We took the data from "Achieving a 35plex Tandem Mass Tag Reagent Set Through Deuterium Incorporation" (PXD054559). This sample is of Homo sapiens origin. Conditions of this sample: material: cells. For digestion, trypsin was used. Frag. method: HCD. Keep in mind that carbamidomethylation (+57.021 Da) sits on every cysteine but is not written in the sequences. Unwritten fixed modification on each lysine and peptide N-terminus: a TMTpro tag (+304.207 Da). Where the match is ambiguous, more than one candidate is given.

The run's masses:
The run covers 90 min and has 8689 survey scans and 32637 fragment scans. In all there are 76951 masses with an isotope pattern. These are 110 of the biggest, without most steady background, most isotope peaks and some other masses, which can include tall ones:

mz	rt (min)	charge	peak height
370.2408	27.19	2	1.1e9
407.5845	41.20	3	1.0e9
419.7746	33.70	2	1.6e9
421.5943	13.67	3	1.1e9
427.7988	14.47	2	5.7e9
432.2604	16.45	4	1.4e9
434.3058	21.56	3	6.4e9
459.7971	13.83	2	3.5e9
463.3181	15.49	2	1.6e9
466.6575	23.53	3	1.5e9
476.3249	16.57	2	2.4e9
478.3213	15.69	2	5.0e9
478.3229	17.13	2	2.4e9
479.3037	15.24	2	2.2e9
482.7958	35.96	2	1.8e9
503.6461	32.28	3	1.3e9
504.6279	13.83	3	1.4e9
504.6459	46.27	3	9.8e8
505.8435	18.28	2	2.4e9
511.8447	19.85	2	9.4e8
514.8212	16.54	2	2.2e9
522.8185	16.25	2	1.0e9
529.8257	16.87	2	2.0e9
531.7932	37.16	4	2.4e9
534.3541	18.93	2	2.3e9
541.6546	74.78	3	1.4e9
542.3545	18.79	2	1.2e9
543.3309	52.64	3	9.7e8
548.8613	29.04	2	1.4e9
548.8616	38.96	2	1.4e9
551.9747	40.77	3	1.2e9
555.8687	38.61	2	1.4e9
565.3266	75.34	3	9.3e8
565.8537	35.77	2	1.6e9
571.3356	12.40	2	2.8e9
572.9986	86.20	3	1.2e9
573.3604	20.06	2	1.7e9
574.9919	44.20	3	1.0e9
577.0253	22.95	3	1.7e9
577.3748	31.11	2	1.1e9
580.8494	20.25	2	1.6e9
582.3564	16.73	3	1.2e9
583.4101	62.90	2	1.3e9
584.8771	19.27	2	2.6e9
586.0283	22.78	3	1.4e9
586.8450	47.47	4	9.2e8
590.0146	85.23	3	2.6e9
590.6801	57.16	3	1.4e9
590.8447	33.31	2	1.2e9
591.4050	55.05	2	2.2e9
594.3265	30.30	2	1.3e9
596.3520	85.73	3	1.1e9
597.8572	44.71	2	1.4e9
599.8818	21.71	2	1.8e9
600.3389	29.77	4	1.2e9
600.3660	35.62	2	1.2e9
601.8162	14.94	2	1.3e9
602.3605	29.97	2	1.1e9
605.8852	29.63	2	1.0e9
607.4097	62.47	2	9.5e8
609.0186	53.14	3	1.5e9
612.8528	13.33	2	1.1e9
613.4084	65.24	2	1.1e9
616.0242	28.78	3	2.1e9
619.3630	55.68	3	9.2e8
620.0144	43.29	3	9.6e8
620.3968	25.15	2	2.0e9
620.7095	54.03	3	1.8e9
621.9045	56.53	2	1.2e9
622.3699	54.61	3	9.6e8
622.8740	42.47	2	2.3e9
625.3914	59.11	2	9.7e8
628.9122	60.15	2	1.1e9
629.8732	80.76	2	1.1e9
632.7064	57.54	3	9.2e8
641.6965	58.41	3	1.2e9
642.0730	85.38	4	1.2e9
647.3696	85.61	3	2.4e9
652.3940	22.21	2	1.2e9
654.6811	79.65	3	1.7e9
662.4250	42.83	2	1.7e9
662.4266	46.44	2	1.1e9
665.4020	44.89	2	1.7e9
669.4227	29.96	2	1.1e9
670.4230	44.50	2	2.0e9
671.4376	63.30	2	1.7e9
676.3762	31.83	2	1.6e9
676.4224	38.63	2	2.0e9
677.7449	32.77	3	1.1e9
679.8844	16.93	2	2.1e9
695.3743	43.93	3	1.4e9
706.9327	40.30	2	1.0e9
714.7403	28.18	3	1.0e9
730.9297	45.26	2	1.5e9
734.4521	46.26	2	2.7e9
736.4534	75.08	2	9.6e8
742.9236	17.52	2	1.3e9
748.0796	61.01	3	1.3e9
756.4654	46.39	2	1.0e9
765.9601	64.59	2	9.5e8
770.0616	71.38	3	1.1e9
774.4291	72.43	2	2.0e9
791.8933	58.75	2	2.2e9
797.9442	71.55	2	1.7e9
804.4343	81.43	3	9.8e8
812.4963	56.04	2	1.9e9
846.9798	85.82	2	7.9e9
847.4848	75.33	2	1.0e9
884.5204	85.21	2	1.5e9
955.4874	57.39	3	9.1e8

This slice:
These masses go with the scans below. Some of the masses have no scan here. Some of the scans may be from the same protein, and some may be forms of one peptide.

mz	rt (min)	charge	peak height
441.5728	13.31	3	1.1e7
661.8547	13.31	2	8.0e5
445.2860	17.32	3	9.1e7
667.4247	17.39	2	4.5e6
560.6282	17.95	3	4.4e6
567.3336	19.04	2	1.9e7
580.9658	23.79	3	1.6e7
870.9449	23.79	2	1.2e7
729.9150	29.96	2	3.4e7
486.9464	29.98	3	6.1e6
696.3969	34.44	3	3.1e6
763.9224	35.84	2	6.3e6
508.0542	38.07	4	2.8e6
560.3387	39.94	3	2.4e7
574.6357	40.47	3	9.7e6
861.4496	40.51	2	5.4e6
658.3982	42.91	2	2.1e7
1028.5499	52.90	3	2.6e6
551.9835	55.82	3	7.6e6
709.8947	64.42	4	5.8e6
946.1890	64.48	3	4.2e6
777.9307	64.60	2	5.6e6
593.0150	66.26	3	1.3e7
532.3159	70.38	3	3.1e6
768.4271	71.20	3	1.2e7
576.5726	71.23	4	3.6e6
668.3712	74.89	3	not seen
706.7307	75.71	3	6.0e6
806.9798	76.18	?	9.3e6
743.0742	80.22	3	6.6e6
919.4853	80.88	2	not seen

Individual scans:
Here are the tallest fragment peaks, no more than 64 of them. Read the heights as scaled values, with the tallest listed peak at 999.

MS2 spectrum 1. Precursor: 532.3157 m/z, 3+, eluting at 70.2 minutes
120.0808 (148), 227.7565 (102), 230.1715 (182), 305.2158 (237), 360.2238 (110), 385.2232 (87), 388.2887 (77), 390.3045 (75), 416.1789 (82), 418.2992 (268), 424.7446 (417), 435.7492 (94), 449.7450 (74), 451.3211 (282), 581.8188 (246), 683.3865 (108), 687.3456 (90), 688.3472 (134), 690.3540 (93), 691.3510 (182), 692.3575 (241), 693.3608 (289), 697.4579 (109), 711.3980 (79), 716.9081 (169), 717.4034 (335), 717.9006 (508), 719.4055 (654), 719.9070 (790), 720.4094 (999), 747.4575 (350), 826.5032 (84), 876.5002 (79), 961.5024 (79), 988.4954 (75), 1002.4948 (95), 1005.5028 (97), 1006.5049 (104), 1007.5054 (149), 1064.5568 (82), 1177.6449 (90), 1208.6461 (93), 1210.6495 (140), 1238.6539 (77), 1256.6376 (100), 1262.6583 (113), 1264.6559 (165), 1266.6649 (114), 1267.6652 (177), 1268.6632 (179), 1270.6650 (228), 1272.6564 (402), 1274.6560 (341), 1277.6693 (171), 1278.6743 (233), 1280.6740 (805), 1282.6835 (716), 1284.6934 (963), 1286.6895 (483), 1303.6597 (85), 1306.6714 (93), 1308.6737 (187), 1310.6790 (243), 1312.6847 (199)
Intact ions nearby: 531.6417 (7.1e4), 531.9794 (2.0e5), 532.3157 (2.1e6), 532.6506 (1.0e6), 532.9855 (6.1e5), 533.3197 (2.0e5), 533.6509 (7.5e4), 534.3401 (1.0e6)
Peak labels:
451.3211	y1 +K
697.4579	y3 +FV
424.7446	y4^2+ +E(+21.98)
1064.5568	y6 +TD
1177.6449	y7 +I
418.2992	b1 +L
747.4575	b4 +ITD
390.3045	a1
120.0808	imm(F)
305.2158	cleaved tag
Call: LITDEFVK + a sodium ion in place of a proton (+21.982 Da) (site open)
Estimated confidence: tentative, 40%
Other candidates: something unlisted, tentative, 60%

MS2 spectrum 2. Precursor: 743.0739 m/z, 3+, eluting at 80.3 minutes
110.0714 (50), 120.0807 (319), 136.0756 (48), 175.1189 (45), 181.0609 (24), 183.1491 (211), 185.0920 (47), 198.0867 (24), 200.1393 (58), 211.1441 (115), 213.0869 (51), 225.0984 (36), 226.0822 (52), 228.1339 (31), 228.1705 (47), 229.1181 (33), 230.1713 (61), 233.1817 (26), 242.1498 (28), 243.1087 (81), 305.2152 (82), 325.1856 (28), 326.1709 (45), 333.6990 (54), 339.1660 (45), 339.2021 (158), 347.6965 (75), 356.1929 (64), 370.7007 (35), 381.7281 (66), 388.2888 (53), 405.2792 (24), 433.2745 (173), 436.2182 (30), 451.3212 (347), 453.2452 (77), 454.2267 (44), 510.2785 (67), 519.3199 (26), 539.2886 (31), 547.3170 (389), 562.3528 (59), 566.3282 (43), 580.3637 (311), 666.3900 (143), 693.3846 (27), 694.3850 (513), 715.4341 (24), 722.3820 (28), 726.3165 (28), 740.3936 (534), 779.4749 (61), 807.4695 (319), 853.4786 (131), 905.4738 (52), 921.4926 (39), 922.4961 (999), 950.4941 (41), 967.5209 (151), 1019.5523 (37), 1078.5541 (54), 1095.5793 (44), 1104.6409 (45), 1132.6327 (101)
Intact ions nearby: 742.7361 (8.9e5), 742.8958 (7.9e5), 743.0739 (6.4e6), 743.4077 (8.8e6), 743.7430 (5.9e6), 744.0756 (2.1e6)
Peak labels:
451.3212	y1 +K
580.3637	y2 +E
740.3936	y3 +C
370.7007	y3^2+
853.4786	y4 +L
967.5209	y5 +N
1095.5793	y6 +Q
433.2745	b1 +Q
547.3170	b2 +N
694.3850	b3 +F
807.4695	b4 +I
922.4961	b5 +D
1019.5523	b6 +P
1132.6327	b7 +L
562.3528	y2-H2O
722.3820	y3-H2O
950.4941	y5-NH3
1078.5541	y6-NH3
539.2886	y6-H2O^2+
905.4738	b5-NH3
405.2792	a1
519.3199	a2
666.3900	a3
779.4749	a4
1104.6409	a7
183.1491	int PL-CO
185.0920	int DP-CO
200.1393	int NL-CO
211.1441	int PL
213.0869	int DP
228.1339	int NL
229.1181	int ID
242.1498	int LQ
243.1087	int QN
326.1709	int IDP
339.2021	int PLQ
356.1929	int LQN
453.2452	int PLQN
454.2267	int DPLQ
566.3282	int PLQNL
120.0807	imm(F)
305.2152	cleaved tag
Call: QNFIDPLQNLCEK
Estimated confidence: firm, 99%
Other candidates: -

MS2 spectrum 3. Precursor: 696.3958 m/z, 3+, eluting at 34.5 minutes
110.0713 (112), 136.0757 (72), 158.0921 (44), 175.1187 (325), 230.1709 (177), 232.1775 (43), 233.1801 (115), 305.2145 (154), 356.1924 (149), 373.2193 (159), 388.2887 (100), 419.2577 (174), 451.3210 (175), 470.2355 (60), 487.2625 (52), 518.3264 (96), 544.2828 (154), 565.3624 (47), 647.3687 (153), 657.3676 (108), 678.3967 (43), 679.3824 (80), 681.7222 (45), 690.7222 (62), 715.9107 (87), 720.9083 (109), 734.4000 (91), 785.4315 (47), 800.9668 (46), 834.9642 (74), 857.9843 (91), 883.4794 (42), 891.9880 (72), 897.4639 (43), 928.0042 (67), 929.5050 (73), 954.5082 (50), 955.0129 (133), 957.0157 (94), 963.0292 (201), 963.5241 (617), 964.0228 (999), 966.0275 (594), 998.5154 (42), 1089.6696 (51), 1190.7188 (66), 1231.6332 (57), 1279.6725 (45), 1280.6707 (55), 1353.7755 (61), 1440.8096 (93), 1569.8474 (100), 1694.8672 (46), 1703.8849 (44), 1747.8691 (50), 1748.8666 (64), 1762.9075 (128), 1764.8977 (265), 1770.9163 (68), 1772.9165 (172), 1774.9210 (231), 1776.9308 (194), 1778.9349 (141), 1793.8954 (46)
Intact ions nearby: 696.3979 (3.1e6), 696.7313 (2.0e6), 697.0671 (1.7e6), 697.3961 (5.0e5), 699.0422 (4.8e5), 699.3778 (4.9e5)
Peak labels:
175.1187	y1 +R
373.2193	y3 +PT
487.2625	y4 +N
544.2828	y5 +G
657.3676	y6 +L
1089.6696	y7 +K
1190.7188	y8 +T
1353.7755	y9 +Y
1440.8096	y10 +S
720.9083	y10^2+
1569.8474	y11 +E
785.4315	y11^2+
834.9642	y12^2+ +V
419.2577	b1 +N
518.3264	b2 +V
647.3687	b3 +E
734.4000	b4 +S
897.4639	b5 +Y
998.5154	b6 +T
715.9107	b7^2+ +K
800.9668	b9^2+ +LG
857.9843	b10^2+ +N
158.0921	y1-NH3
356.1924	y3-NH3
470.2355	y4-NH3
690.7222	p-NH3^3+
136.0757	imm(Y)
305.2145	cleaved tag
Call: NVESYTKLGNPTR
Estimated confidence: firm, 99%
Other candidates: -

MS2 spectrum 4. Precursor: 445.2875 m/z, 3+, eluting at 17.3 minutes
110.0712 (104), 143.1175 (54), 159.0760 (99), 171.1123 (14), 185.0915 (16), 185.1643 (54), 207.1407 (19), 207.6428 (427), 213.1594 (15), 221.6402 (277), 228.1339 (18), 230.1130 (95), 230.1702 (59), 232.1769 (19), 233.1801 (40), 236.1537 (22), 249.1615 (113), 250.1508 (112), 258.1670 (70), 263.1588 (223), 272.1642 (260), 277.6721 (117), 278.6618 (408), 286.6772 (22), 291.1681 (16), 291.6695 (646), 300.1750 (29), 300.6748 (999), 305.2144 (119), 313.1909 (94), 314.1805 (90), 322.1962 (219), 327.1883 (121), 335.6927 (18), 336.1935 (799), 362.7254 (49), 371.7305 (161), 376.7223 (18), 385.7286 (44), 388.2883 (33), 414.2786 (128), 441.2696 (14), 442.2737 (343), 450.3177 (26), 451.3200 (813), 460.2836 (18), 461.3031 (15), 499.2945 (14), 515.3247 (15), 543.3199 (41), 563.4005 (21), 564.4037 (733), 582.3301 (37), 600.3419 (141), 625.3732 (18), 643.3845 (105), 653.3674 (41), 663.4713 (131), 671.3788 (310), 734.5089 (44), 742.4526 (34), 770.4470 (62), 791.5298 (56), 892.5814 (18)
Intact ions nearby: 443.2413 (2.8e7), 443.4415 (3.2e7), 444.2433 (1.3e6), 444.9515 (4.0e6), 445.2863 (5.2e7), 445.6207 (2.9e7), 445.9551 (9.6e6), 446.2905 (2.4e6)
Peak labels:
451.3200	y1 +K
564.4037	y2 +L
663.4713	y3 +V
734.5089	y4 +A
791.5298	y5 +G
892.5814	y6 +T
442.2737	b1 +H
221.6402	b1^2+
543.3199	b2 +T
272.1642	b2^2+
600.3419	b3 +G
300.6748	b3^2+
671.3788	b4 +A
336.1935	b4^2+
770.4470	b5 +V
385.7286	b5^2+
263.1588	b2-H2O^2+
582.3301	b3-H2O
291.6695	b3-H2O^2+
653.3674	b4-H2O
327.1883	b4-H2O^2+
376.7223	b5-H2O^2+
414.2786	a1
515.3247	a2
643.3845	a4
742.4526	a5
143.1175	int AV-CO
159.0760	int TG
171.1123	int AV
185.1643	int VL-CO
213.1594	int VL
228.1339	int GAV
230.1130	int TGA
110.0712	imm(H)
305.2144	cleaved tag
Call: HTGAVLK
Estimated confidence: firm, 99%
Other candidates: -

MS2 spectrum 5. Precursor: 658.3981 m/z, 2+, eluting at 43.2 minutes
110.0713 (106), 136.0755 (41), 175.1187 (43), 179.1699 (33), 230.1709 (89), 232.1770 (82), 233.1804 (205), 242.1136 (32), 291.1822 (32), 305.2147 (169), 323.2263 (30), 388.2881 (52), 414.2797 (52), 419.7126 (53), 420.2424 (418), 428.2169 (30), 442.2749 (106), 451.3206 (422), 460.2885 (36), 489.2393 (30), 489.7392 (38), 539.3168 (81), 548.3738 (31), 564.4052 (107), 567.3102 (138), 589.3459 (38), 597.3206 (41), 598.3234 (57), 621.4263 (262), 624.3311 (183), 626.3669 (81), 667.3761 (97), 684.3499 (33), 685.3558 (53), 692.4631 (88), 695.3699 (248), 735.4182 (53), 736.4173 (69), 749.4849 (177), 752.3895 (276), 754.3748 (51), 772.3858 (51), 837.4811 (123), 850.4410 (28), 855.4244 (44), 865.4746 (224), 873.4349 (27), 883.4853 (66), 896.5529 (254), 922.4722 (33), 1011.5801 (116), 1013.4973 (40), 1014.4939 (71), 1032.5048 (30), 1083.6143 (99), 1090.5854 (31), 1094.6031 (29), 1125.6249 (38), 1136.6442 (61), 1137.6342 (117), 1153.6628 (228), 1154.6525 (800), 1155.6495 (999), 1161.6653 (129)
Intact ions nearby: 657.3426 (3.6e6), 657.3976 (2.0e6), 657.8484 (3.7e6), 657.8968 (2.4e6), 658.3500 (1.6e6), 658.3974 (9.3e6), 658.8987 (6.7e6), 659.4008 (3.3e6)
Peak labels:
451.3206	y1 +K
564.4052	y2 +L
621.4263	y3 +G
692.4631	y4 +A
749.4849	y5 +G
896.5529	y6 +F
420.2424	b1 +D
567.3102	b2 +F
624.3311	b3 +G
695.3699	b4 +A
752.3895	b5 +G
865.4746	b6 +L
539.3168	a2
667.3761	a4
837.4811	a6
305.2147	cleaved tag
Call: DFGAGLK
Estimated confidence: firm, 99%
Other candidates: -

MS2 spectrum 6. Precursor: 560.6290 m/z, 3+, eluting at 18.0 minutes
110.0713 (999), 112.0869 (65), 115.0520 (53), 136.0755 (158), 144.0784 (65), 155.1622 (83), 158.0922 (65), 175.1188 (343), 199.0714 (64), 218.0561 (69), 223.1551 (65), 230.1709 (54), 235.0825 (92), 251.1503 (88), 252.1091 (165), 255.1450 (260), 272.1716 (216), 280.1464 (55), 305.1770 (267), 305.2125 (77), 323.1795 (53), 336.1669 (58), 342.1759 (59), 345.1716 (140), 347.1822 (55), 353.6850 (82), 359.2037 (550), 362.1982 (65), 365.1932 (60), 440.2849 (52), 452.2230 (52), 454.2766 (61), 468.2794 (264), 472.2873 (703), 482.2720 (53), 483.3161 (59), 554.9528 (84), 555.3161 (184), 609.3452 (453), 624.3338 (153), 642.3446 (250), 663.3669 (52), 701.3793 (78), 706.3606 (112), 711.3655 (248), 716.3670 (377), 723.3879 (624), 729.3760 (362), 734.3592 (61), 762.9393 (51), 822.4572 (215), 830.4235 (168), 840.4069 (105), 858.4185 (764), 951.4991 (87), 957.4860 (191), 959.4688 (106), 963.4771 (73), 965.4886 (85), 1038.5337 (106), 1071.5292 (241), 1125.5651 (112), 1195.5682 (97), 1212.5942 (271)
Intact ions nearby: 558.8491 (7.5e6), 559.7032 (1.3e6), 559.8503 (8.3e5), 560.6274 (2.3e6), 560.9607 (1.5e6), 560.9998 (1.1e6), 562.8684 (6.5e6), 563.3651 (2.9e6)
Peak labels:
175.1188	y1 +R
272.1716	y2 +P
359.2037	y3 +S
472.2873	y4 +L
609.3452	y5 +H
305.1770	y5^2+
723.3879	y6 +N
362.1982	y6^2+
822.4572	y7 +V
951.4991	y8 +E
1038.5337	y9 +S
1125.5651	y10 +S
1212.5942	y11 +S
468.2794	b1 +Y
642.3446	b3 +SS
729.3760	b4 +S
858.4185	b5 +E
957.4860	b6 +V
1071.5292	b7 +N
158.0922	y1-NH3
255.1450	y2-NH3
342.1759	y3-NH3
454.2766	y4-H2O
706.3606	y6-NH3
353.6850	y6-NH3^2+
1195.5682	y11-NH3
624.3338	b3-H2O
711.3655	b4-H2O
840.4069	b5-H2O
440.2849	a1
701.3793	a4
830.4235	a5
554.9528	p-NH3^3+
223.1551	int HL-CO
251.1503	int HL
252.1091	int NH
365.1932	int NHL
452.2230	int NHLS
110.0713	imm(H)
112.0869	imm(R-NH3)
136.0755	imm(Y)
305.2125	cleaved tag
Call: YSSSEVNHLSPR
Estimated confidence: firm, 99%
Other candidates: -

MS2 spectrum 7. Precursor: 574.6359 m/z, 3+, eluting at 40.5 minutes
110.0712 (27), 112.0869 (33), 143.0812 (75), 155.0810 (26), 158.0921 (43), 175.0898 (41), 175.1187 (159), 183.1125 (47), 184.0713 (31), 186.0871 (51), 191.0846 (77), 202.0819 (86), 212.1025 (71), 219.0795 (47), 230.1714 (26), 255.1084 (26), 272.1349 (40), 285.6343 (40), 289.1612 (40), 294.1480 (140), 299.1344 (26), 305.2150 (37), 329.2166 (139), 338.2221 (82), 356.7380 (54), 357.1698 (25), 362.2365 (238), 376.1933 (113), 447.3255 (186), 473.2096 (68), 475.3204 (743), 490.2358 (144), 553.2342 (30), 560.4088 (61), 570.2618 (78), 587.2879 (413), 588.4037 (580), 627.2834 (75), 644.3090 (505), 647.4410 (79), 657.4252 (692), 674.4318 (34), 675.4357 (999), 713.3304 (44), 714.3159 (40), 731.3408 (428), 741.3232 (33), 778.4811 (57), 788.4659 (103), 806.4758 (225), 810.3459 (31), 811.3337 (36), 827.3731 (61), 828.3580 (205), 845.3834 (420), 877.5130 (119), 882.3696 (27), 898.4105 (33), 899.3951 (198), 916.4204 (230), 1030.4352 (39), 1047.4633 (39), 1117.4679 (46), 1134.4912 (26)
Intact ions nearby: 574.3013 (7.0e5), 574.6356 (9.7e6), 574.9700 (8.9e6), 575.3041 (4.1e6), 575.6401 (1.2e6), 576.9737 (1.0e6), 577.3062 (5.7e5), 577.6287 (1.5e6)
Peak labels:
175.1187	y1 +R
289.1612	y2 +N
376.1933	y3 +S
490.2358	y4 +N
587.2879	y5 +P
294.1480	y5^2+
644.3090	y6 +G
731.3408	y7 +S
845.3834	y8 +N
916.4204	y9 +A
1047.4633	y10 +M
1134.4912	y11 +S
362.2365	b1 +G
475.3204	b2 +I
588.4037	b3 +L
675.4357	b4 +S
806.4758	b5 +M
877.5130	b6 +A
158.0921	y1-NH3
272.1349	y2-NH3
473.2096	y4-NH3
570.2618	y5-NH3
285.6343	y5-NH3^2+
627.2834	y6-NH3
713.3304	y7-H2O
714.3159	y7-NH3
357.1698	y7-H2O^2+
827.3731	y8-H2O
828.3580	y8-NH3
898.4105	y9-H2O
899.3951	y9-NH3
1030.4352	y10-NH3
1117.4679	y11-NH3
657.4252	b4-H2O
788.4659	b5-H2O
447.3255	a2
560.4088	a3
647.4410	a4
778.4811	a5
155.0810	int GP
184.0713	int NS-H2O
186.0871	int AN
191.0846	int SM-CO
202.0819	int NS
212.1025	int PN
219.0795	int SM
299.1344	int PNS
112.0869	imm(R-NH3)
305.2150	cleaved tag
Call: GILSMANSGPNSNR
Estimated confidence: firm, 99%
Other candidates: -

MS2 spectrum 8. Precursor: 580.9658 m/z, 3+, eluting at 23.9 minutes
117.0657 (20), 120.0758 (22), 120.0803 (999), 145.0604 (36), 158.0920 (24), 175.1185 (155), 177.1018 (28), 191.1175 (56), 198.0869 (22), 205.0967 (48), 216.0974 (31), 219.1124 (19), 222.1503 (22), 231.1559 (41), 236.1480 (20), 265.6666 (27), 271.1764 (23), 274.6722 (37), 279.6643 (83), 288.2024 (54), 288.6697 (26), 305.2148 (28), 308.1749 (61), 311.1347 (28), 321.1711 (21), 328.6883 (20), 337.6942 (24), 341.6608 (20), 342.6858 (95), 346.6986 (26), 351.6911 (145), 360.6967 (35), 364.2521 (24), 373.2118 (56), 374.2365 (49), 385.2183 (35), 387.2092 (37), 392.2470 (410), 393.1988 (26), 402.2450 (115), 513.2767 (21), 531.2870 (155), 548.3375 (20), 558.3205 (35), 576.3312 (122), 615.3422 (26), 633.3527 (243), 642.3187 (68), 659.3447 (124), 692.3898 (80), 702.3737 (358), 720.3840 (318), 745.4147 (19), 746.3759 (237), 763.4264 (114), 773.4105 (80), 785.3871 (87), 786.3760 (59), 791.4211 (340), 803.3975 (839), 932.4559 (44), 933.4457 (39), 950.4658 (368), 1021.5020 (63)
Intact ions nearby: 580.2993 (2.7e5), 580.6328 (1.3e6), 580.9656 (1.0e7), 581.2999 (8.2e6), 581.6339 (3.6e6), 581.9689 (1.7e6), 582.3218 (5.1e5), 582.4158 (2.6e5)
Peak labels:
175.1185	y1 +R
288.2024	y2 +L
402.2450	y3 +N
531.2870	y4 +E
659.3447	y5 +Q
746.3759	y6 +S
803.3975	y7 +G
950.4658	y8 +F
1021.5020	y9 +A
392.2470	b1 +S
576.3312	b3 +PS
633.3527	b4 +G
720.3840	b5 +S
791.4211	b6 +A
158.0920	y1-NH3
271.1764	y2-NH3
385.2183	y3-NH3
513.2767	y4-H2O
642.3187	y5-NH3
321.1711	y5-H2O^2+
785.3871	y7-H2O
786.3760	y7-NH3
393.1988	y7-H2O^2+
932.4559	y8-H2O
933.4457	y8-NH3
558.3205	b3-H2O
615.3422	b4-H2O
702.3737	b5-H2O
773.4105	b6-H2O
364.2521	a1
548.3375	a3
692.3898	a5
763.4264	a6
117.0657	int SG-CO
145.0604	int SG
177.1018	int FG-CO
191.1175	int AF-CO
198.0869	int SQ-H2O
205.0967	int FG
216.0974	int SQ
219.1124	int AF
120.0803	imm(F)
305.2148	cleaved tag
Call: SPSGSAFGSQENLR
Estimated confidence: firm, 99%
Other candidates: -

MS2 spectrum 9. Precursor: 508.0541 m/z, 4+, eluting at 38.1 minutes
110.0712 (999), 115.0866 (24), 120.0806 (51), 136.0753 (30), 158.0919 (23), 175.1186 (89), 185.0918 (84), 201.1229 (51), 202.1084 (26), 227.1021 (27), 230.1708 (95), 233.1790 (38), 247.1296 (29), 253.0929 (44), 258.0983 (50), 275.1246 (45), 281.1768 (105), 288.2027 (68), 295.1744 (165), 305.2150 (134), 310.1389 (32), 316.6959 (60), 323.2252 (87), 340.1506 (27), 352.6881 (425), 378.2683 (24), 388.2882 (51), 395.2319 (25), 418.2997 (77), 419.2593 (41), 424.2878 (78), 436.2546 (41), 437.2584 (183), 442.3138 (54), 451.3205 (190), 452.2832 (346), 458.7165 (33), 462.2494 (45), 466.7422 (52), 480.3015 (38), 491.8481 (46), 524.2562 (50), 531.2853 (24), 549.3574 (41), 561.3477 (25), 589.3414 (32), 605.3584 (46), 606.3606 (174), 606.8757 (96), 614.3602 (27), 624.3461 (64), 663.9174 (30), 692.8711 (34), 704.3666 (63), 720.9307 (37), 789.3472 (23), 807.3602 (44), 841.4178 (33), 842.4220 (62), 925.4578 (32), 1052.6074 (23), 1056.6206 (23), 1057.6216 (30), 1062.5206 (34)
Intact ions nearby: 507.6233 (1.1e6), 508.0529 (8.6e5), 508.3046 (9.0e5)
Peak labels:
451.3205	y1 +K
442.3138	y2^2+ +K
491.8481	y3^2+ +V
549.3574	y4^2+ +D
606.8757	y5^2+ +D
720.9307	y7^2+ +DI
395.2319	y8^4+ +H
452.2832	b1 +F
589.3414	b2 +H
295.1744	b2^2+
704.3666	b3 +D
352.6881	b3^2+
466.7422	b5^2+ +ID
524.2562	b6^2+ +D
424.2878	a1
561.3477	a2
253.0929	int HD
110.0712	imm(H)
120.0806	imm(F)
305.2150	cleaved tag
Call: FHDIDDVKK
Estimated confidence: firm, 99%
Other candidates: -

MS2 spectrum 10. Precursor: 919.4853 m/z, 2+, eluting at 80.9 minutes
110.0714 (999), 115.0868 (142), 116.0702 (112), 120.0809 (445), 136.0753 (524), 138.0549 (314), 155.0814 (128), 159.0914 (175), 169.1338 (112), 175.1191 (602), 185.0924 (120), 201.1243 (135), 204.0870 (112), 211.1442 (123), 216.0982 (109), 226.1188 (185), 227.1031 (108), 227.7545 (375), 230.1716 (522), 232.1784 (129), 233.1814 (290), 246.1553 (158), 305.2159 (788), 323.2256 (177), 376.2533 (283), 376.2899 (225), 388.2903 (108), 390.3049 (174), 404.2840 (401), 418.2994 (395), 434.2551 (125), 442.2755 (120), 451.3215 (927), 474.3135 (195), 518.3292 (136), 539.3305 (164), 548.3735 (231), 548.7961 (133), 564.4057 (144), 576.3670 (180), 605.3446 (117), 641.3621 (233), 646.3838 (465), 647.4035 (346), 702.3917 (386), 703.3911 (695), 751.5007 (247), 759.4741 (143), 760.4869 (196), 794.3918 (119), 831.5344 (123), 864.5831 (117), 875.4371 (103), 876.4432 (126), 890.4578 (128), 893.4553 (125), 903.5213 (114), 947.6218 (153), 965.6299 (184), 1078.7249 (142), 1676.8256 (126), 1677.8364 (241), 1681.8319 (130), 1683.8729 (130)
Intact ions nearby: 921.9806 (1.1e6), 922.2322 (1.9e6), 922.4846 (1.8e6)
Peak labels: -
Call: unknown

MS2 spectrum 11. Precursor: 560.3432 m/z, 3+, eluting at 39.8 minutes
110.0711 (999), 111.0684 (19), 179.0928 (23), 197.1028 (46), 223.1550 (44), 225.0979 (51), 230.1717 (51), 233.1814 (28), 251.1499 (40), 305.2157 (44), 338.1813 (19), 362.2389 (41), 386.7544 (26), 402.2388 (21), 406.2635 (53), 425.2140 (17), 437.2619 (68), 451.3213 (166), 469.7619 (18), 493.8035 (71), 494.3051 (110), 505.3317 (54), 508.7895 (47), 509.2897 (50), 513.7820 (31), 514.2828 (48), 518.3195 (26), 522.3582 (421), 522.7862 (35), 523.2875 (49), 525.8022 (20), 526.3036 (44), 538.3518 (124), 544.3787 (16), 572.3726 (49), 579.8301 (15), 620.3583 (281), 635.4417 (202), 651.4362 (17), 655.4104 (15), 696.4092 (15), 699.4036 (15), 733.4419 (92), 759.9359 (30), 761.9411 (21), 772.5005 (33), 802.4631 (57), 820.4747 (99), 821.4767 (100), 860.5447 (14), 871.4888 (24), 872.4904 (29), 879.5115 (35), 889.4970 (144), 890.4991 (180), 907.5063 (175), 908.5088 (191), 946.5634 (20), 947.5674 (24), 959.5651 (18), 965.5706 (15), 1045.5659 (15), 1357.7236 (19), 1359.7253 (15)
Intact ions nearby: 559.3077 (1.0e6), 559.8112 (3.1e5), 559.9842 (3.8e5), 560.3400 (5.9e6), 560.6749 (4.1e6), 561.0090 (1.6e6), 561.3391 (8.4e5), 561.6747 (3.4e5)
Peak labels:
451.3213	y1 +K
522.3582	y2 +A
635.4417	y3 +L
772.5005	y4 +H
386.7544	y4^2+
946.5634	y6 +SS
406.2635	b1 +T
505.3317	b2 +V
620.3583	b3 +D
733.4419	b4 +L
820.4747	b5 +S
907.5063	b6 +S
522.7862	b7^2+ +H
802.4631	b5-H2O
889.4970	b6-H2O
513.7820	b7-H2O^2+
879.5115	a6
197.1028	int SH-CO
223.1550	int HL-CO
225.0979	int SH
251.1499	int HL
338.1813	int SHL
425.2140	int LSSH
110.0711	imm(H)
305.2157	cleaved tag
821.4767	b5 iso1
908.5088	b6 iso1
947.5674	y6 iso1
Call: TVDLSSHLAK
Estimated confidence: good, 90%
Other candidates: -

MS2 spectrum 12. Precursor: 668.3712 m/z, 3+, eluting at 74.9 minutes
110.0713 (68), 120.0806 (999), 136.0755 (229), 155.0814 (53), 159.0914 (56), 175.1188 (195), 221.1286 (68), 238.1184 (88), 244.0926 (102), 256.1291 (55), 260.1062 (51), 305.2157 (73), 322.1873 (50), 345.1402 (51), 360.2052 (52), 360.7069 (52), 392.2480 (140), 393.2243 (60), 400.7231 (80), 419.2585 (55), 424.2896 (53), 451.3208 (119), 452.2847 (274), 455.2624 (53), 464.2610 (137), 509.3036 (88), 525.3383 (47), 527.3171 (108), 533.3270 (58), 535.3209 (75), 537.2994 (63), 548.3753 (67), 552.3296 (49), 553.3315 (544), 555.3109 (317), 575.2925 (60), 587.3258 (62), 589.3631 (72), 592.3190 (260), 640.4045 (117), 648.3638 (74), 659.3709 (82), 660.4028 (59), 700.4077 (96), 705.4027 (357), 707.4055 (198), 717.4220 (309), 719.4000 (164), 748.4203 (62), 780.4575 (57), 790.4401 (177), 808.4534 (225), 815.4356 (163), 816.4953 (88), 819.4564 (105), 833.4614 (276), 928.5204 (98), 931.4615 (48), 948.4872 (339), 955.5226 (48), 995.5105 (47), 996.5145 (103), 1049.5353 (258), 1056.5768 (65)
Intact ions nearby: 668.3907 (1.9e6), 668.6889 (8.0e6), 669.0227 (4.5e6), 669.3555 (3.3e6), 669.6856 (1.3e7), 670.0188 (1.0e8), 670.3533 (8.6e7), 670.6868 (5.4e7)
Peak labels:
175.1188	y1 +R
587.3258	y5
700.4077	y6 +I
815.4356	y7 +D
928.5204	y8 +I
1056.5768	y9 +Q
419.2585	b1 +N
589.3631	b3 +IG
660.4028	b4 +A
717.4220	b5 +G
816.4953	b6 +V
305.2157	cleaved tag
Call: NIGAGVMQIDIIQGNR
Estimated confidence: good, 90%
Other candidates: -

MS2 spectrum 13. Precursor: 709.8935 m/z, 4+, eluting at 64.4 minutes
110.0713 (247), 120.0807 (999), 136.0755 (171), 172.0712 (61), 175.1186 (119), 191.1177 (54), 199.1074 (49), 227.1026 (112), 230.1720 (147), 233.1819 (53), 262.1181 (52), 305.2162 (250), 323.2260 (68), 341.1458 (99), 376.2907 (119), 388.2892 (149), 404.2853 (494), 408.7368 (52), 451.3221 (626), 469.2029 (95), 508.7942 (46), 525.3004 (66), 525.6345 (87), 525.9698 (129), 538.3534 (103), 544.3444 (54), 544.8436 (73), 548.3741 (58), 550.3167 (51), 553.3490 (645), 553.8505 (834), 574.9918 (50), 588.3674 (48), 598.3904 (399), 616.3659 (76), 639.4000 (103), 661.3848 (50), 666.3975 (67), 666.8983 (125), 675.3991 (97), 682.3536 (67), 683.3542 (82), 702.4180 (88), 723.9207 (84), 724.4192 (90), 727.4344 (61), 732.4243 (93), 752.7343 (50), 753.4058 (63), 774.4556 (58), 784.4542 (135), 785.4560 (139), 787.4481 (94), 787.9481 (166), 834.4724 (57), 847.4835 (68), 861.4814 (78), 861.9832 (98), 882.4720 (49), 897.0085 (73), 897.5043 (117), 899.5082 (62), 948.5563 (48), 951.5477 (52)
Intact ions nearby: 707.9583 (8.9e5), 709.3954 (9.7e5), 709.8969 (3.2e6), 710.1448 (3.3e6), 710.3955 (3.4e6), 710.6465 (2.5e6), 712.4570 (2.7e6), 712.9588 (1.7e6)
Peak labels:
451.3221	y1 +K
598.3904	y2 +F
727.4344	y3 +E
784.4542	y4 +G
404.2853	b1 +V
616.3659	b3 +PD
553.3490	b5^2+ +GK
666.3975	b7^2+ +PE
787.4481	b9^2+ +NQ
544.3444	b5-H2O^2+
376.2907	a1
588.3674	a3
172.0712	int NG
199.1074	int PE-CO
227.1026	int PE
262.1181	int FN
341.1458	int PEN
469.2029	int PENQ
702.4180	int PDGK
120.0807	imm(F)
305.2162	cleaved tag
544.8436	b5-H2O^2+ iso1
553.8505	b5^2+ iso1
787.9481	b9^2+ iso1
Call: VPDGKPENQFAFNGEFK
Estimated confidence: firm, 99%
Other candidates: -

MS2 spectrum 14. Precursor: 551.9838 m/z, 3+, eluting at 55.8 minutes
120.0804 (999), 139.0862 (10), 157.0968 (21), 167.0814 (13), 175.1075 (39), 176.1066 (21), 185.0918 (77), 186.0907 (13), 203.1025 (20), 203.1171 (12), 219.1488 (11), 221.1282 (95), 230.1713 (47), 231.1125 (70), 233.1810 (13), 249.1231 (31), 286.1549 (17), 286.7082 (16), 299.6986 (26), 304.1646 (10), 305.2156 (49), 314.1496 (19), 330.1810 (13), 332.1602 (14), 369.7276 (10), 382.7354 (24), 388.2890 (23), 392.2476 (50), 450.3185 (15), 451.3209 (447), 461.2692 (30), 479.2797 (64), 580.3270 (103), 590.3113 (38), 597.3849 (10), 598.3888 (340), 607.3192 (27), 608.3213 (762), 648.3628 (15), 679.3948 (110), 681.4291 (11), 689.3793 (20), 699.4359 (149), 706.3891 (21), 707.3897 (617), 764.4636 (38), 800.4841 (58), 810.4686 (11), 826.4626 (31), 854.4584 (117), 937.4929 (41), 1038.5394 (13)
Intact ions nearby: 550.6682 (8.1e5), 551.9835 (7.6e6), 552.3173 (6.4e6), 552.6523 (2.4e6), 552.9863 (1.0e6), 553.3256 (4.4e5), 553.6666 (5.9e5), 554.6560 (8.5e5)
Peak labels:
451.3209	y1 +K
598.3888	y2 +F
299.6986	y2^2+
699.4359	y3 +T
800.4841	y4 +T
392.2476	b1 +S
479.2797	b2 +S
608.3213	b3 +E
707.3897	b4 +V
854.4584	b5 +F
681.4291	y3-H2O
461.2692	b2-H2O
590.3113	b3-H2O
689.3793	b4-H2O
937.4929	b6-H2O
1038.5394	b7-H2O
580.3270	a3
679.3948	a4
826.4626	a5
175.1075	int TT-CO
185.0918	int TT-H2O
203.1025	int TT
221.1282	int FT-CO
231.1125	int FT-H2O
249.1231	int FT
120.0804	imm(F)
305.2156	cleaved tag
Call: SSEVFTTFK
Estimated confidence: firm, 99%
Other candidates: -

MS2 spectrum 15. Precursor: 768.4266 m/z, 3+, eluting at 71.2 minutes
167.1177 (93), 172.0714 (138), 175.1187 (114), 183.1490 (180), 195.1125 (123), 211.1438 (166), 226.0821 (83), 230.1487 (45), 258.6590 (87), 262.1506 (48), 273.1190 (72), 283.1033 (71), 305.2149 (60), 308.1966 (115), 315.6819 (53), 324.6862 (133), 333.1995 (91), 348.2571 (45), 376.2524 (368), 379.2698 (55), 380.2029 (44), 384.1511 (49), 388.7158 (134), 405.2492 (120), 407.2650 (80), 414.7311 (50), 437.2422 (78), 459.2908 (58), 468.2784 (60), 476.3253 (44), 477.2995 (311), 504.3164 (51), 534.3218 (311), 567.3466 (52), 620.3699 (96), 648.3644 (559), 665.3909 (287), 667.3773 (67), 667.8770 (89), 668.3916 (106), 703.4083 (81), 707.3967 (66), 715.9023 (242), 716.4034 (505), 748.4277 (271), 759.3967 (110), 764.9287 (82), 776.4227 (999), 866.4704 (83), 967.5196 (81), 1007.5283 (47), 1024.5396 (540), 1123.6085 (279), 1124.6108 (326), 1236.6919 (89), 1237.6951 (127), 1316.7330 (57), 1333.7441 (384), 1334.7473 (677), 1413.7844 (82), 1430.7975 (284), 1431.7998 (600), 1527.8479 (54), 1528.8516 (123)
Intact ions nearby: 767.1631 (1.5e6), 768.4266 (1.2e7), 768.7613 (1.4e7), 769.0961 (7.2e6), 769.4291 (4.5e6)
Peak labels:
175.1187	y1 +R
262.1506	y2 +S
703.4083	y6
866.4704	y7 +Y
967.5196	y8 +T
1024.5396	y9 +G
1123.6085	y10 +V
1236.6919	y11 +L
1333.7441	y12 +P
667.3773	y12^2+
1430.7975	y13 +P
715.9023	y13^2+
1527.8479	y14 +P
376.2524	b1 +A
477.2995	b2 +T
534.3218	b3 +G
648.3644	b4 +N
776.4227	b5 +Q
459.2908	b2-H2O
759.3967	b5-NH3
348.2571	a1
620.3699	a4
748.4277	a5
167.1177	int PP-CO
172.0714	int GN
183.1490	int PL-CO
195.1125	int PP
211.1438	int PL
273.1190	int TGN
308.1966	int PPL
405.2492	int PPPL
407.2650	int PPLV
468.2784	int PLVGT
504.3164	int PPPLV
305.2149	cleaved tag
667.8770	y12^2+ iso1
1124.6108	y10 iso1
1237.6951	y11 iso1
Call: ATGNQPPPLVGTYNTLLSR
Estimated confidence: firm, 99%
Other candidates: -

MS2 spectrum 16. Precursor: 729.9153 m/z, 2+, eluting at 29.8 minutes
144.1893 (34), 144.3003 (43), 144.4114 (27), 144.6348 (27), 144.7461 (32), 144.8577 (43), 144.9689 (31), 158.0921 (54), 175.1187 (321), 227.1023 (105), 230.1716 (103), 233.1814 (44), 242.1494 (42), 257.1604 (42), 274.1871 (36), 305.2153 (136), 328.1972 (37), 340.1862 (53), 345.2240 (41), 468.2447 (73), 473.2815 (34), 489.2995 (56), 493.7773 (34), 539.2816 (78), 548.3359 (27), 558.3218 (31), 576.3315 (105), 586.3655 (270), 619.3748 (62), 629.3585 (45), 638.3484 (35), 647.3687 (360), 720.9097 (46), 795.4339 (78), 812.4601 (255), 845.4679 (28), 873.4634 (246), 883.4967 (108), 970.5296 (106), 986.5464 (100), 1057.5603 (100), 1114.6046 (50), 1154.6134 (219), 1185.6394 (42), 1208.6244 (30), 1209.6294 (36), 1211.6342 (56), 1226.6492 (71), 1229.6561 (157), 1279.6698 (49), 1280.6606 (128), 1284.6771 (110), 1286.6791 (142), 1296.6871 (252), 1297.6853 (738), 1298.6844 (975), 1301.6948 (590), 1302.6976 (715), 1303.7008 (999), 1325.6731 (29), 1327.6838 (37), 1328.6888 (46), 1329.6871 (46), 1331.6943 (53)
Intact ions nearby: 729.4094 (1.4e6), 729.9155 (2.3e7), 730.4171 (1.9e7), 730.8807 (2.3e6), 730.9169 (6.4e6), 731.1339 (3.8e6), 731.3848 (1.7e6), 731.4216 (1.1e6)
Peak labels:
175.1187	y1 +R
274.1871	y2 +V
345.2240	y3 +A
473.2815	y4 +Q
586.3655	y5 +L
812.4601	y7 +PE
883.4967	y8 +A
970.5296	y9 +S
1057.5603	y10 +S
489.2995	b2 +PS
576.3315	b3 +S
647.3687	b4 +A
873.4634	b6 +PE
986.5464	b7 +L
1114.6046	b8 +Q
1185.6394	b9 +A
158.0921	y1-NH3
257.1604	y2-NH3
328.1972	y3-NH3
795.4339	y7-NH3
558.3218	b3-H2O
629.3585	b4-H2O
548.3359	a3
619.3748	a4
845.4679	a6
720.9097	p-H2O^2+
340.1862	int PEL
468.2447	int PELQ
539.2816	int PELQA
638.3484	int PELQAV
305.2153	cleaved tag
Call: PSSAPELQAVR
Estimated confidence: firm, 99%
Other candidates: -

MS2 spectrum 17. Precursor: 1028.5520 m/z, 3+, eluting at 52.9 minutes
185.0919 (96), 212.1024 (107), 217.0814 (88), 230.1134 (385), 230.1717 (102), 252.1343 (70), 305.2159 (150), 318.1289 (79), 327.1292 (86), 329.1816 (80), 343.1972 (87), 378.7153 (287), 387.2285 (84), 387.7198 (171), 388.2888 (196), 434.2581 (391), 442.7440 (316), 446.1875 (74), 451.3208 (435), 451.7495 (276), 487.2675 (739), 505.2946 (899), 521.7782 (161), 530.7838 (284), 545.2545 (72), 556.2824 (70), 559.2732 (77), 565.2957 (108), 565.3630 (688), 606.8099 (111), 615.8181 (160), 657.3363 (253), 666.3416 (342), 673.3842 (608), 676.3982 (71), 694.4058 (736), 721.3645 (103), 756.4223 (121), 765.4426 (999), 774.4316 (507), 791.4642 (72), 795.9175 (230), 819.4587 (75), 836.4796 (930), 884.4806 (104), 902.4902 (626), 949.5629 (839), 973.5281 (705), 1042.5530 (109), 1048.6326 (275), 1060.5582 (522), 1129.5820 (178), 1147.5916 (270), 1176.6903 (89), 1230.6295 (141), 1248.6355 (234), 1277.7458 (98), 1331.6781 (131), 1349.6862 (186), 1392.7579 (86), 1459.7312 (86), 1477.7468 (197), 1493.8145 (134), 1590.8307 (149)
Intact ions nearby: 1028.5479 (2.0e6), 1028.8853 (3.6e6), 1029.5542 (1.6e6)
Peak labels:
451.3208	y1 +K
565.3630	y2 +N
694.4058	y3 +E
765.4426	y4 +A
836.4796	y5 +A
949.5629	y6 +L
1048.6326	y7 +V
1176.6903	y8 +Q
1277.7458	y9 +T
1392.7579	y10 +D
1493.8145	y11 +T
434.2581	b1 +E
505.2946	b2 +A
673.3842	b4 +PA
774.4316	b5 +T
902.4902	b6 +Q
973.5281	b7 +A
1060.5582	b8 +S
1147.5916	b9 +S
1248.6355	b10 +T
1349.6862	b11 +T
1477.7468	b12 +Q
1590.8307	b13 +L
676.3982	y3-H2O
819.4587	y5-NH3
756.4223	b5-H2O
884.4806	b6-H2O
1042.5530	b8-H2O
1129.5820	b9-H2O
1230.6295	b10-H2O
1331.6781	b11-H2O
1459.7312	b12-H2O
212.1024	int TQ-H2O
217.0814	int TD
230.1134	int TQ
318.1289	int TDT
329.1816	int TQV
343.1972	int TQL
446.1875	int TDTQ
305.2159	cleaved tag
Call: EAPATQASSTTQLTDTQVLAAENK
Estimated confidence: firm, 99%
Other candidates: -

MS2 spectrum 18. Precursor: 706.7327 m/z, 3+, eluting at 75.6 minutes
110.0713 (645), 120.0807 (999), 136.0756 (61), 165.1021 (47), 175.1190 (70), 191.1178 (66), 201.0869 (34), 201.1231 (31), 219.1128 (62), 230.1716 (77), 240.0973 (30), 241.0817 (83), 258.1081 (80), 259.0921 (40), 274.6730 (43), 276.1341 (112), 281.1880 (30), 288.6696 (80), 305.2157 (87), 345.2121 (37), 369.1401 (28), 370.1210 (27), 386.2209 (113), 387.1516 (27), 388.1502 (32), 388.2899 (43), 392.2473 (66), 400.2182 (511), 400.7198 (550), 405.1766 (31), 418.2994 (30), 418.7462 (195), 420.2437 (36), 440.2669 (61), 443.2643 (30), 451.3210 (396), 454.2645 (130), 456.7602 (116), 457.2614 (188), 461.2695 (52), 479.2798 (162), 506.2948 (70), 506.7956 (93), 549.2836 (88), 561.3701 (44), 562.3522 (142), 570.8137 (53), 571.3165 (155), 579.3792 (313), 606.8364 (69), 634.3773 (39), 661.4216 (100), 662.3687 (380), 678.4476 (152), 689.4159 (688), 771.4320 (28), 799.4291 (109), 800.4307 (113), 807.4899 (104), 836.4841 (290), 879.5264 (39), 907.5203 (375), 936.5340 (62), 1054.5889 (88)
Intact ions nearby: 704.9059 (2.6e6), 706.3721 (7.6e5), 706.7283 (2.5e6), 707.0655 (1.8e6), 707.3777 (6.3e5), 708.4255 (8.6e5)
Peak labels:
451.3210	y1 +K
579.3792	y2 +Q
678.4476	y3 +V
807.4899	y4 +E
936.5340	y5 +E
392.2473	b1 +S
479.2798	b2 +S
689.4159	b4 +PI
836.4841	b5 +F
907.5203	b6 +A
1054.5889	b7 +F
561.3701	y2-H2O
562.3522	y2-NH3
661.4216	y3-NH3
461.2695	b2-H2O
879.5264	a6
191.1178	int FA-CO
219.1128	int FA
240.0973	int QE-H2O
241.0817	int EE-H2O
258.1081	int QE
259.0921	int EE
276.1341	int FQ
369.1401	int QEE-H2O
387.1516	int QEE
405.1766	int FQE
120.0807	imm(F)
305.2157	cleaved tag
Call: SSPIFAFQEEVQK
Estimated confidence: firm, 99%
Other candidates: -

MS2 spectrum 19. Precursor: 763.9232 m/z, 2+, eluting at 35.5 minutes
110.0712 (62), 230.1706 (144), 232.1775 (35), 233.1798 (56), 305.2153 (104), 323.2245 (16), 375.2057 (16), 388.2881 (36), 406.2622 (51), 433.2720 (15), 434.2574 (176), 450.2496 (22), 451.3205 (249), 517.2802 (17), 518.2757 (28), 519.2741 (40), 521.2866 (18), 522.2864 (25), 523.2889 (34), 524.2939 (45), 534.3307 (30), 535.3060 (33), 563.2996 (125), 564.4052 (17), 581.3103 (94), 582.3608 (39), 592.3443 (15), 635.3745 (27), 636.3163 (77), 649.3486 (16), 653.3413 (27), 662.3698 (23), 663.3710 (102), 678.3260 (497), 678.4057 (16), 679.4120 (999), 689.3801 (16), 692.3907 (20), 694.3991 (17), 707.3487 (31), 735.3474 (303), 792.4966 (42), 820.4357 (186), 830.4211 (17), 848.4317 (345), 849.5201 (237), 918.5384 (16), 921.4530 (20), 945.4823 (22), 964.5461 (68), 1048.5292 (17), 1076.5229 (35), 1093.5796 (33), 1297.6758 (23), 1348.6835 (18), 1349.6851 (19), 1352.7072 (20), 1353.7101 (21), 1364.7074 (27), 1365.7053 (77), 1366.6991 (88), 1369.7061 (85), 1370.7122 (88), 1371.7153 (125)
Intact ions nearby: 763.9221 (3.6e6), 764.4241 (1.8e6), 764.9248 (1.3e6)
Peak labels:
451.3205	y1 +K
582.3608	y2 +M
679.4120	y3 +P
792.4966	y4 +I
849.5201	y5 +G
964.5461	y6 +N(+0.98)
1093.5796	y7 +E
434.2574	b1 +E
563.2996	b2 +E
678.3260	b3 +N(+0.98)
735.3474	b4 +G
848.4317	b5 +I
945.4823	b6 +P
1076.5229	b7 +M
830.4211	b5-H2O
406.2622	a1
535.3060	a2
707.3487	a4
820.4357	a5
1048.5292	a7
305.2153	cleaved tag
Call: EEN(+0.98)GIPMK
Estimated confidence: firm, 99%
Other candidates: -

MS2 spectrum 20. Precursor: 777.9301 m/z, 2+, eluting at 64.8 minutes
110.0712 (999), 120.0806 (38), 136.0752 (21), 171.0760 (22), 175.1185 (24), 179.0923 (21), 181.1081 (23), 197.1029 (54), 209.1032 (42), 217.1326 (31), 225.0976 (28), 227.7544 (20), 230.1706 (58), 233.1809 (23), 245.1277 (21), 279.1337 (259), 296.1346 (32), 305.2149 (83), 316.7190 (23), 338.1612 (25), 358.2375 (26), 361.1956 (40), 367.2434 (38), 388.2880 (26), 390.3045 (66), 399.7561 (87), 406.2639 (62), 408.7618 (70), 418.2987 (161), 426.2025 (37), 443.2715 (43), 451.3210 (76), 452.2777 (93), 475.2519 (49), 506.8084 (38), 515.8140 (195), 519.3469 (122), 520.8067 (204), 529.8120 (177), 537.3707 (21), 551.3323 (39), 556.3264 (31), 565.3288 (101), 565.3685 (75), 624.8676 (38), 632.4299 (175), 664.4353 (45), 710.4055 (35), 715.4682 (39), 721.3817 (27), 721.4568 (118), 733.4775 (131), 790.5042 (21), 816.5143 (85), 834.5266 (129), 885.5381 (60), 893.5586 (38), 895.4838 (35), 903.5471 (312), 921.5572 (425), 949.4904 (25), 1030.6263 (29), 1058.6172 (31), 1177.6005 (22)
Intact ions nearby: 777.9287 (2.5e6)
Peak labels:
279.1337	y2 +PY
426.2025	y3 +F
406.2639	b1 +T
519.3469	b2 +I
632.4299	b3 +L
733.4775	b4 +T
834.5266	b5 +T
921.5572	b6 +S
1058.6172	b7 +H
529.8120	b7^2+
565.3288	b8^2+ +A
715.4682	b4-H2O
816.5143	b5-H2O
903.5471	b6-H2O
520.8067	b7-H2O^2+
556.3264	b8-H2O^2+
893.5586	a6
1030.6263	a7
181.1081	int HA-CO
197.1029	int SH-CO
209.1032	int HA
217.1326	int FP-CO
225.0976	int SH
245.1277	int FP
296.1346	int SHA
110.0712	imm(H)
120.0806	imm(F)
136.0752	imm(Y)
305.2149	cleaved tag
Call: TILTTSHAFPY
Estimated confidence: firm, 99%
Other candidates: -

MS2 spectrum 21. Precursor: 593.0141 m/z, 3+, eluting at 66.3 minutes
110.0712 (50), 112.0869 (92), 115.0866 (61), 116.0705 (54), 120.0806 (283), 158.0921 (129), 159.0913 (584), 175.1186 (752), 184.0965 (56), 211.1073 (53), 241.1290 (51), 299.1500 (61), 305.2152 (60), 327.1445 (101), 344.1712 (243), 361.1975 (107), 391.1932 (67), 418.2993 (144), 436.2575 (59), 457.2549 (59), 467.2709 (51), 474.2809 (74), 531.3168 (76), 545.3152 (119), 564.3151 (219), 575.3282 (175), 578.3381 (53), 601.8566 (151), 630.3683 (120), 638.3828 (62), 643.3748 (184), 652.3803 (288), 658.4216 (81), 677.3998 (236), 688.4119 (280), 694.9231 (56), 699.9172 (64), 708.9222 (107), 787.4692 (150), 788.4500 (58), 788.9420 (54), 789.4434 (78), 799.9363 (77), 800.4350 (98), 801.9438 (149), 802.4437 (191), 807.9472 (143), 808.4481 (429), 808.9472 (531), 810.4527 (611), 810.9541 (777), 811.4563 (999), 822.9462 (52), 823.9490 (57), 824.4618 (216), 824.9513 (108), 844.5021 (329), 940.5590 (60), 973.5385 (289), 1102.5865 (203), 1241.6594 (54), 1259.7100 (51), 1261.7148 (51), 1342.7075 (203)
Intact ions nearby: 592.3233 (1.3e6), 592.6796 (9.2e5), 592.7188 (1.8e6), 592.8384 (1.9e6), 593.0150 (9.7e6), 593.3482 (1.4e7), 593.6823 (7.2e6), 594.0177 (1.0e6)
Peak labels:
175.1186	y1 +R
361.1975	y2 +W
474.2809	y3 +L
575.3282	y4 +T
688.4119	y5 +L
844.5021	y7 +GV
973.5385	y8 +E
1102.5865	y9 +E
418.2993	b1 +I
467.2709	b5^2+
545.3152	b7^2+ +GV
601.8566	b8^2+ +L
652.3803	b9^2+ +T
708.9222	b10^2+ +L
158.0921	y1-NH3
344.1712	y2-NH3
457.2549	y3-NH3
1241.6594	y10-NH3
1342.7075	y11-NH3
658.4216	b3-NH3
643.3748	b9-H2O^2+
699.9172	b10-H2O^2+
112.0869	imm(R-NH3)
159.0913	imm(W)
305.2152	cleaved tag
Call: ITREEGVLTLWR
Estimated confidence: firm, 99%
Other candidates: -

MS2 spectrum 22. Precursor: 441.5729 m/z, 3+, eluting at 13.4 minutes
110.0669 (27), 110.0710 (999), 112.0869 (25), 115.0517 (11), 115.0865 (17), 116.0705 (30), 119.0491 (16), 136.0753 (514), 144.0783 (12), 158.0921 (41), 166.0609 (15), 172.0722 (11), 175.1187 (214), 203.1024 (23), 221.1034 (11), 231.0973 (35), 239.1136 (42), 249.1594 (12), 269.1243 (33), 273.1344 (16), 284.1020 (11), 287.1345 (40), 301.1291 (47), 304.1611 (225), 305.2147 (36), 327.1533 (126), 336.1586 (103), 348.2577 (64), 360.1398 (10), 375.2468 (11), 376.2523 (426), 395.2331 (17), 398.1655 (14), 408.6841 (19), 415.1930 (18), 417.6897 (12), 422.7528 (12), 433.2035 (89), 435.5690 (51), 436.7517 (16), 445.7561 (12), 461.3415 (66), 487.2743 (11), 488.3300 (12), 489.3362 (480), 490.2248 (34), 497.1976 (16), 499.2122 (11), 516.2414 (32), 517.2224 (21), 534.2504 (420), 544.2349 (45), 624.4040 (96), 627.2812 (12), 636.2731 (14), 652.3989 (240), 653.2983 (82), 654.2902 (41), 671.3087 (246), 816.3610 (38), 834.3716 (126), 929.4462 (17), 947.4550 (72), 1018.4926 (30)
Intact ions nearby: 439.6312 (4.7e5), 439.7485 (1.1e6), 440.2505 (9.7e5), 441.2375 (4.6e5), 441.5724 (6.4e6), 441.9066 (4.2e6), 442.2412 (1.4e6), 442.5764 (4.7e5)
Peak labels:
175.1187	y1 +R
304.1611	y2 +E
433.2035	y3 +E
534.2504	y4 +T
671.3087	y5 +H
336.1586	y5^2+
834.3716	y6 +Y
417.6897	y6^2+
947.4550	y7 +L
376.2523	b1 +A
489.3362	b2 +L
652.3989	b3 +Y
395.2331	b4^2+ +H
445.7561	b5^2+ +T
158.0921	y1-NH3
287.1345	y2-NH3
415.1930	y3-H2O
516.2414	y4-H2O
517.2224	y4-NH3
653.2983	y5-H2O
327.1533	y5-H2O^2+
816.3610	y6-H2O
408.6841	y6-H2O^2+
929.4462	y7-H2O
436.7517	b5-H2O^2+
348.2577	a1
461.3415	a2
624.4040	a3
435.5690	p-H2O^3+
203.1024	int TE-CO
221.1034	int HT-H2O
231.0973	int TE
239.1136	int HT
273.1344	int YH-CO
301.1291	int YH
360.1398	int TEE
497.1976	int HTEE
110.0710	imm(H)
112.0869	imm(R-NH3)
136.0753	imm(Y)
305.2147	cleaved tag
Call: ALYHTEER
Estimated confidence: firm, 99%
Other candidates: -

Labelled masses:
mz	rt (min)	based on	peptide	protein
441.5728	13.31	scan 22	ALYHTEER	PPA2
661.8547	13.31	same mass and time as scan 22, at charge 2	ALYHTEER	PPA2
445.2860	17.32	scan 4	HTGAVLK	RPN1
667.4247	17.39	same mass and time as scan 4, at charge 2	HTGAVLK	RPN1
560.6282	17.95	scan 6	YSSSEVNHLSPR	DCBLD2
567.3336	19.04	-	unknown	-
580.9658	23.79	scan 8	SPSGSAFGSQENLR	DOCK7
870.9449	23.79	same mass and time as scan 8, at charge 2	SPSGSAFGSQENLR	DOCK7
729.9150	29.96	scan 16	PSSAPELQAVR	COPE
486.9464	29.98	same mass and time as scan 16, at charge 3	PSSAPELQAVR	COPE
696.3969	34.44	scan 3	NVESYTKLGNPTR	RPN1
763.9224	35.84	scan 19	EEN(+0.98)GIPMK	PPA2
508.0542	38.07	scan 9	FHDIDDVKK	PPA2
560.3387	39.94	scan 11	TVDLSSHLAK	RPN1
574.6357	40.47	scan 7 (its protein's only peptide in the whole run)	GILSMANSGPNSNR	PPIL2 (rests on one peptide)
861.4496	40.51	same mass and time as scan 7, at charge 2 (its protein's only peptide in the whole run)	GILSMANSGPNSNR	PPIL2 (rests on one peptide)
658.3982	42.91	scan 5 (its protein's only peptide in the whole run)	DFGAGLK	LAMA5 (or a close relative) (rests on one peptide)
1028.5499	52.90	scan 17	EAPATQASSTTQLTDTQVLAAENK	MAGED2
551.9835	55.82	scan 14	SSEVFTTFK	TXLNA
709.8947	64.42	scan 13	VPDGKPENQFAFNGEFK	PPA2
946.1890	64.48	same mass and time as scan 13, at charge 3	VPDGKPENQFAFNGEFK	PPA2
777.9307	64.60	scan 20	TILTTSHAFPY	DOCK7
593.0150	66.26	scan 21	ITREEGVLTLWR	SLC25A11
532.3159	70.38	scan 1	LITDEFVK with a sodium ion in place of a proton (+21.982 Da) (unlocalised) (only a guess)	MAGED2 (or a close relative), if the peptide is right
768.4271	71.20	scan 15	ATGNQPPPLVGTYNTLLSR	DCBLD2
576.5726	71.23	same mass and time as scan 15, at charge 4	ATGNQPPPLVGTYNTLLSR	DCBLD2
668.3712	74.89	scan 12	NIGAGVMQIDIIQGNR	DMXL2
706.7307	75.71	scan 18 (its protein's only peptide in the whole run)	SSPIFAFQEEVQK	SLC46A3 (rests on one peptide)
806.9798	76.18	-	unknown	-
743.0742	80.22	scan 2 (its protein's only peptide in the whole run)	QNFIDPLQNLCEK	SH3GL1 (rests on one peptide)
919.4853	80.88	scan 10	unknown	-

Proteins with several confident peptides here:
- Scans 3, 4 and 11: 3 peptides of Dolichyl-diphosphooligosaccharide--protein glycosyltransferase subunit 1 (RPN1, P04843). These scans cover residues 39-48, 181-193 and 252-258 of its 607 residues.
- Scans 6 and 15: 2 peptides of Discoidin, CUB and LCCL domain-containing protein 2 (DCBLD2, Q96PD2). These scans cover residues 597-608 and 703-721 of its 775 residues.
- Scans 8 and 20: 2 peptides of Dedicator of cytokinesis protein 7 (DOCK7, Q96N67). These scans cover residues 1430-1443 and 1965-1975 of its 2140 residues.
- Scans 9, 13, 19 and 22: 4 peptides of Inorganic pyrophosphatase 2, mitochondrial (PPA2, Q9H2U2). These scans cover residues 33-40, 74-81, 217-225 and 243-259 of its 334 residues.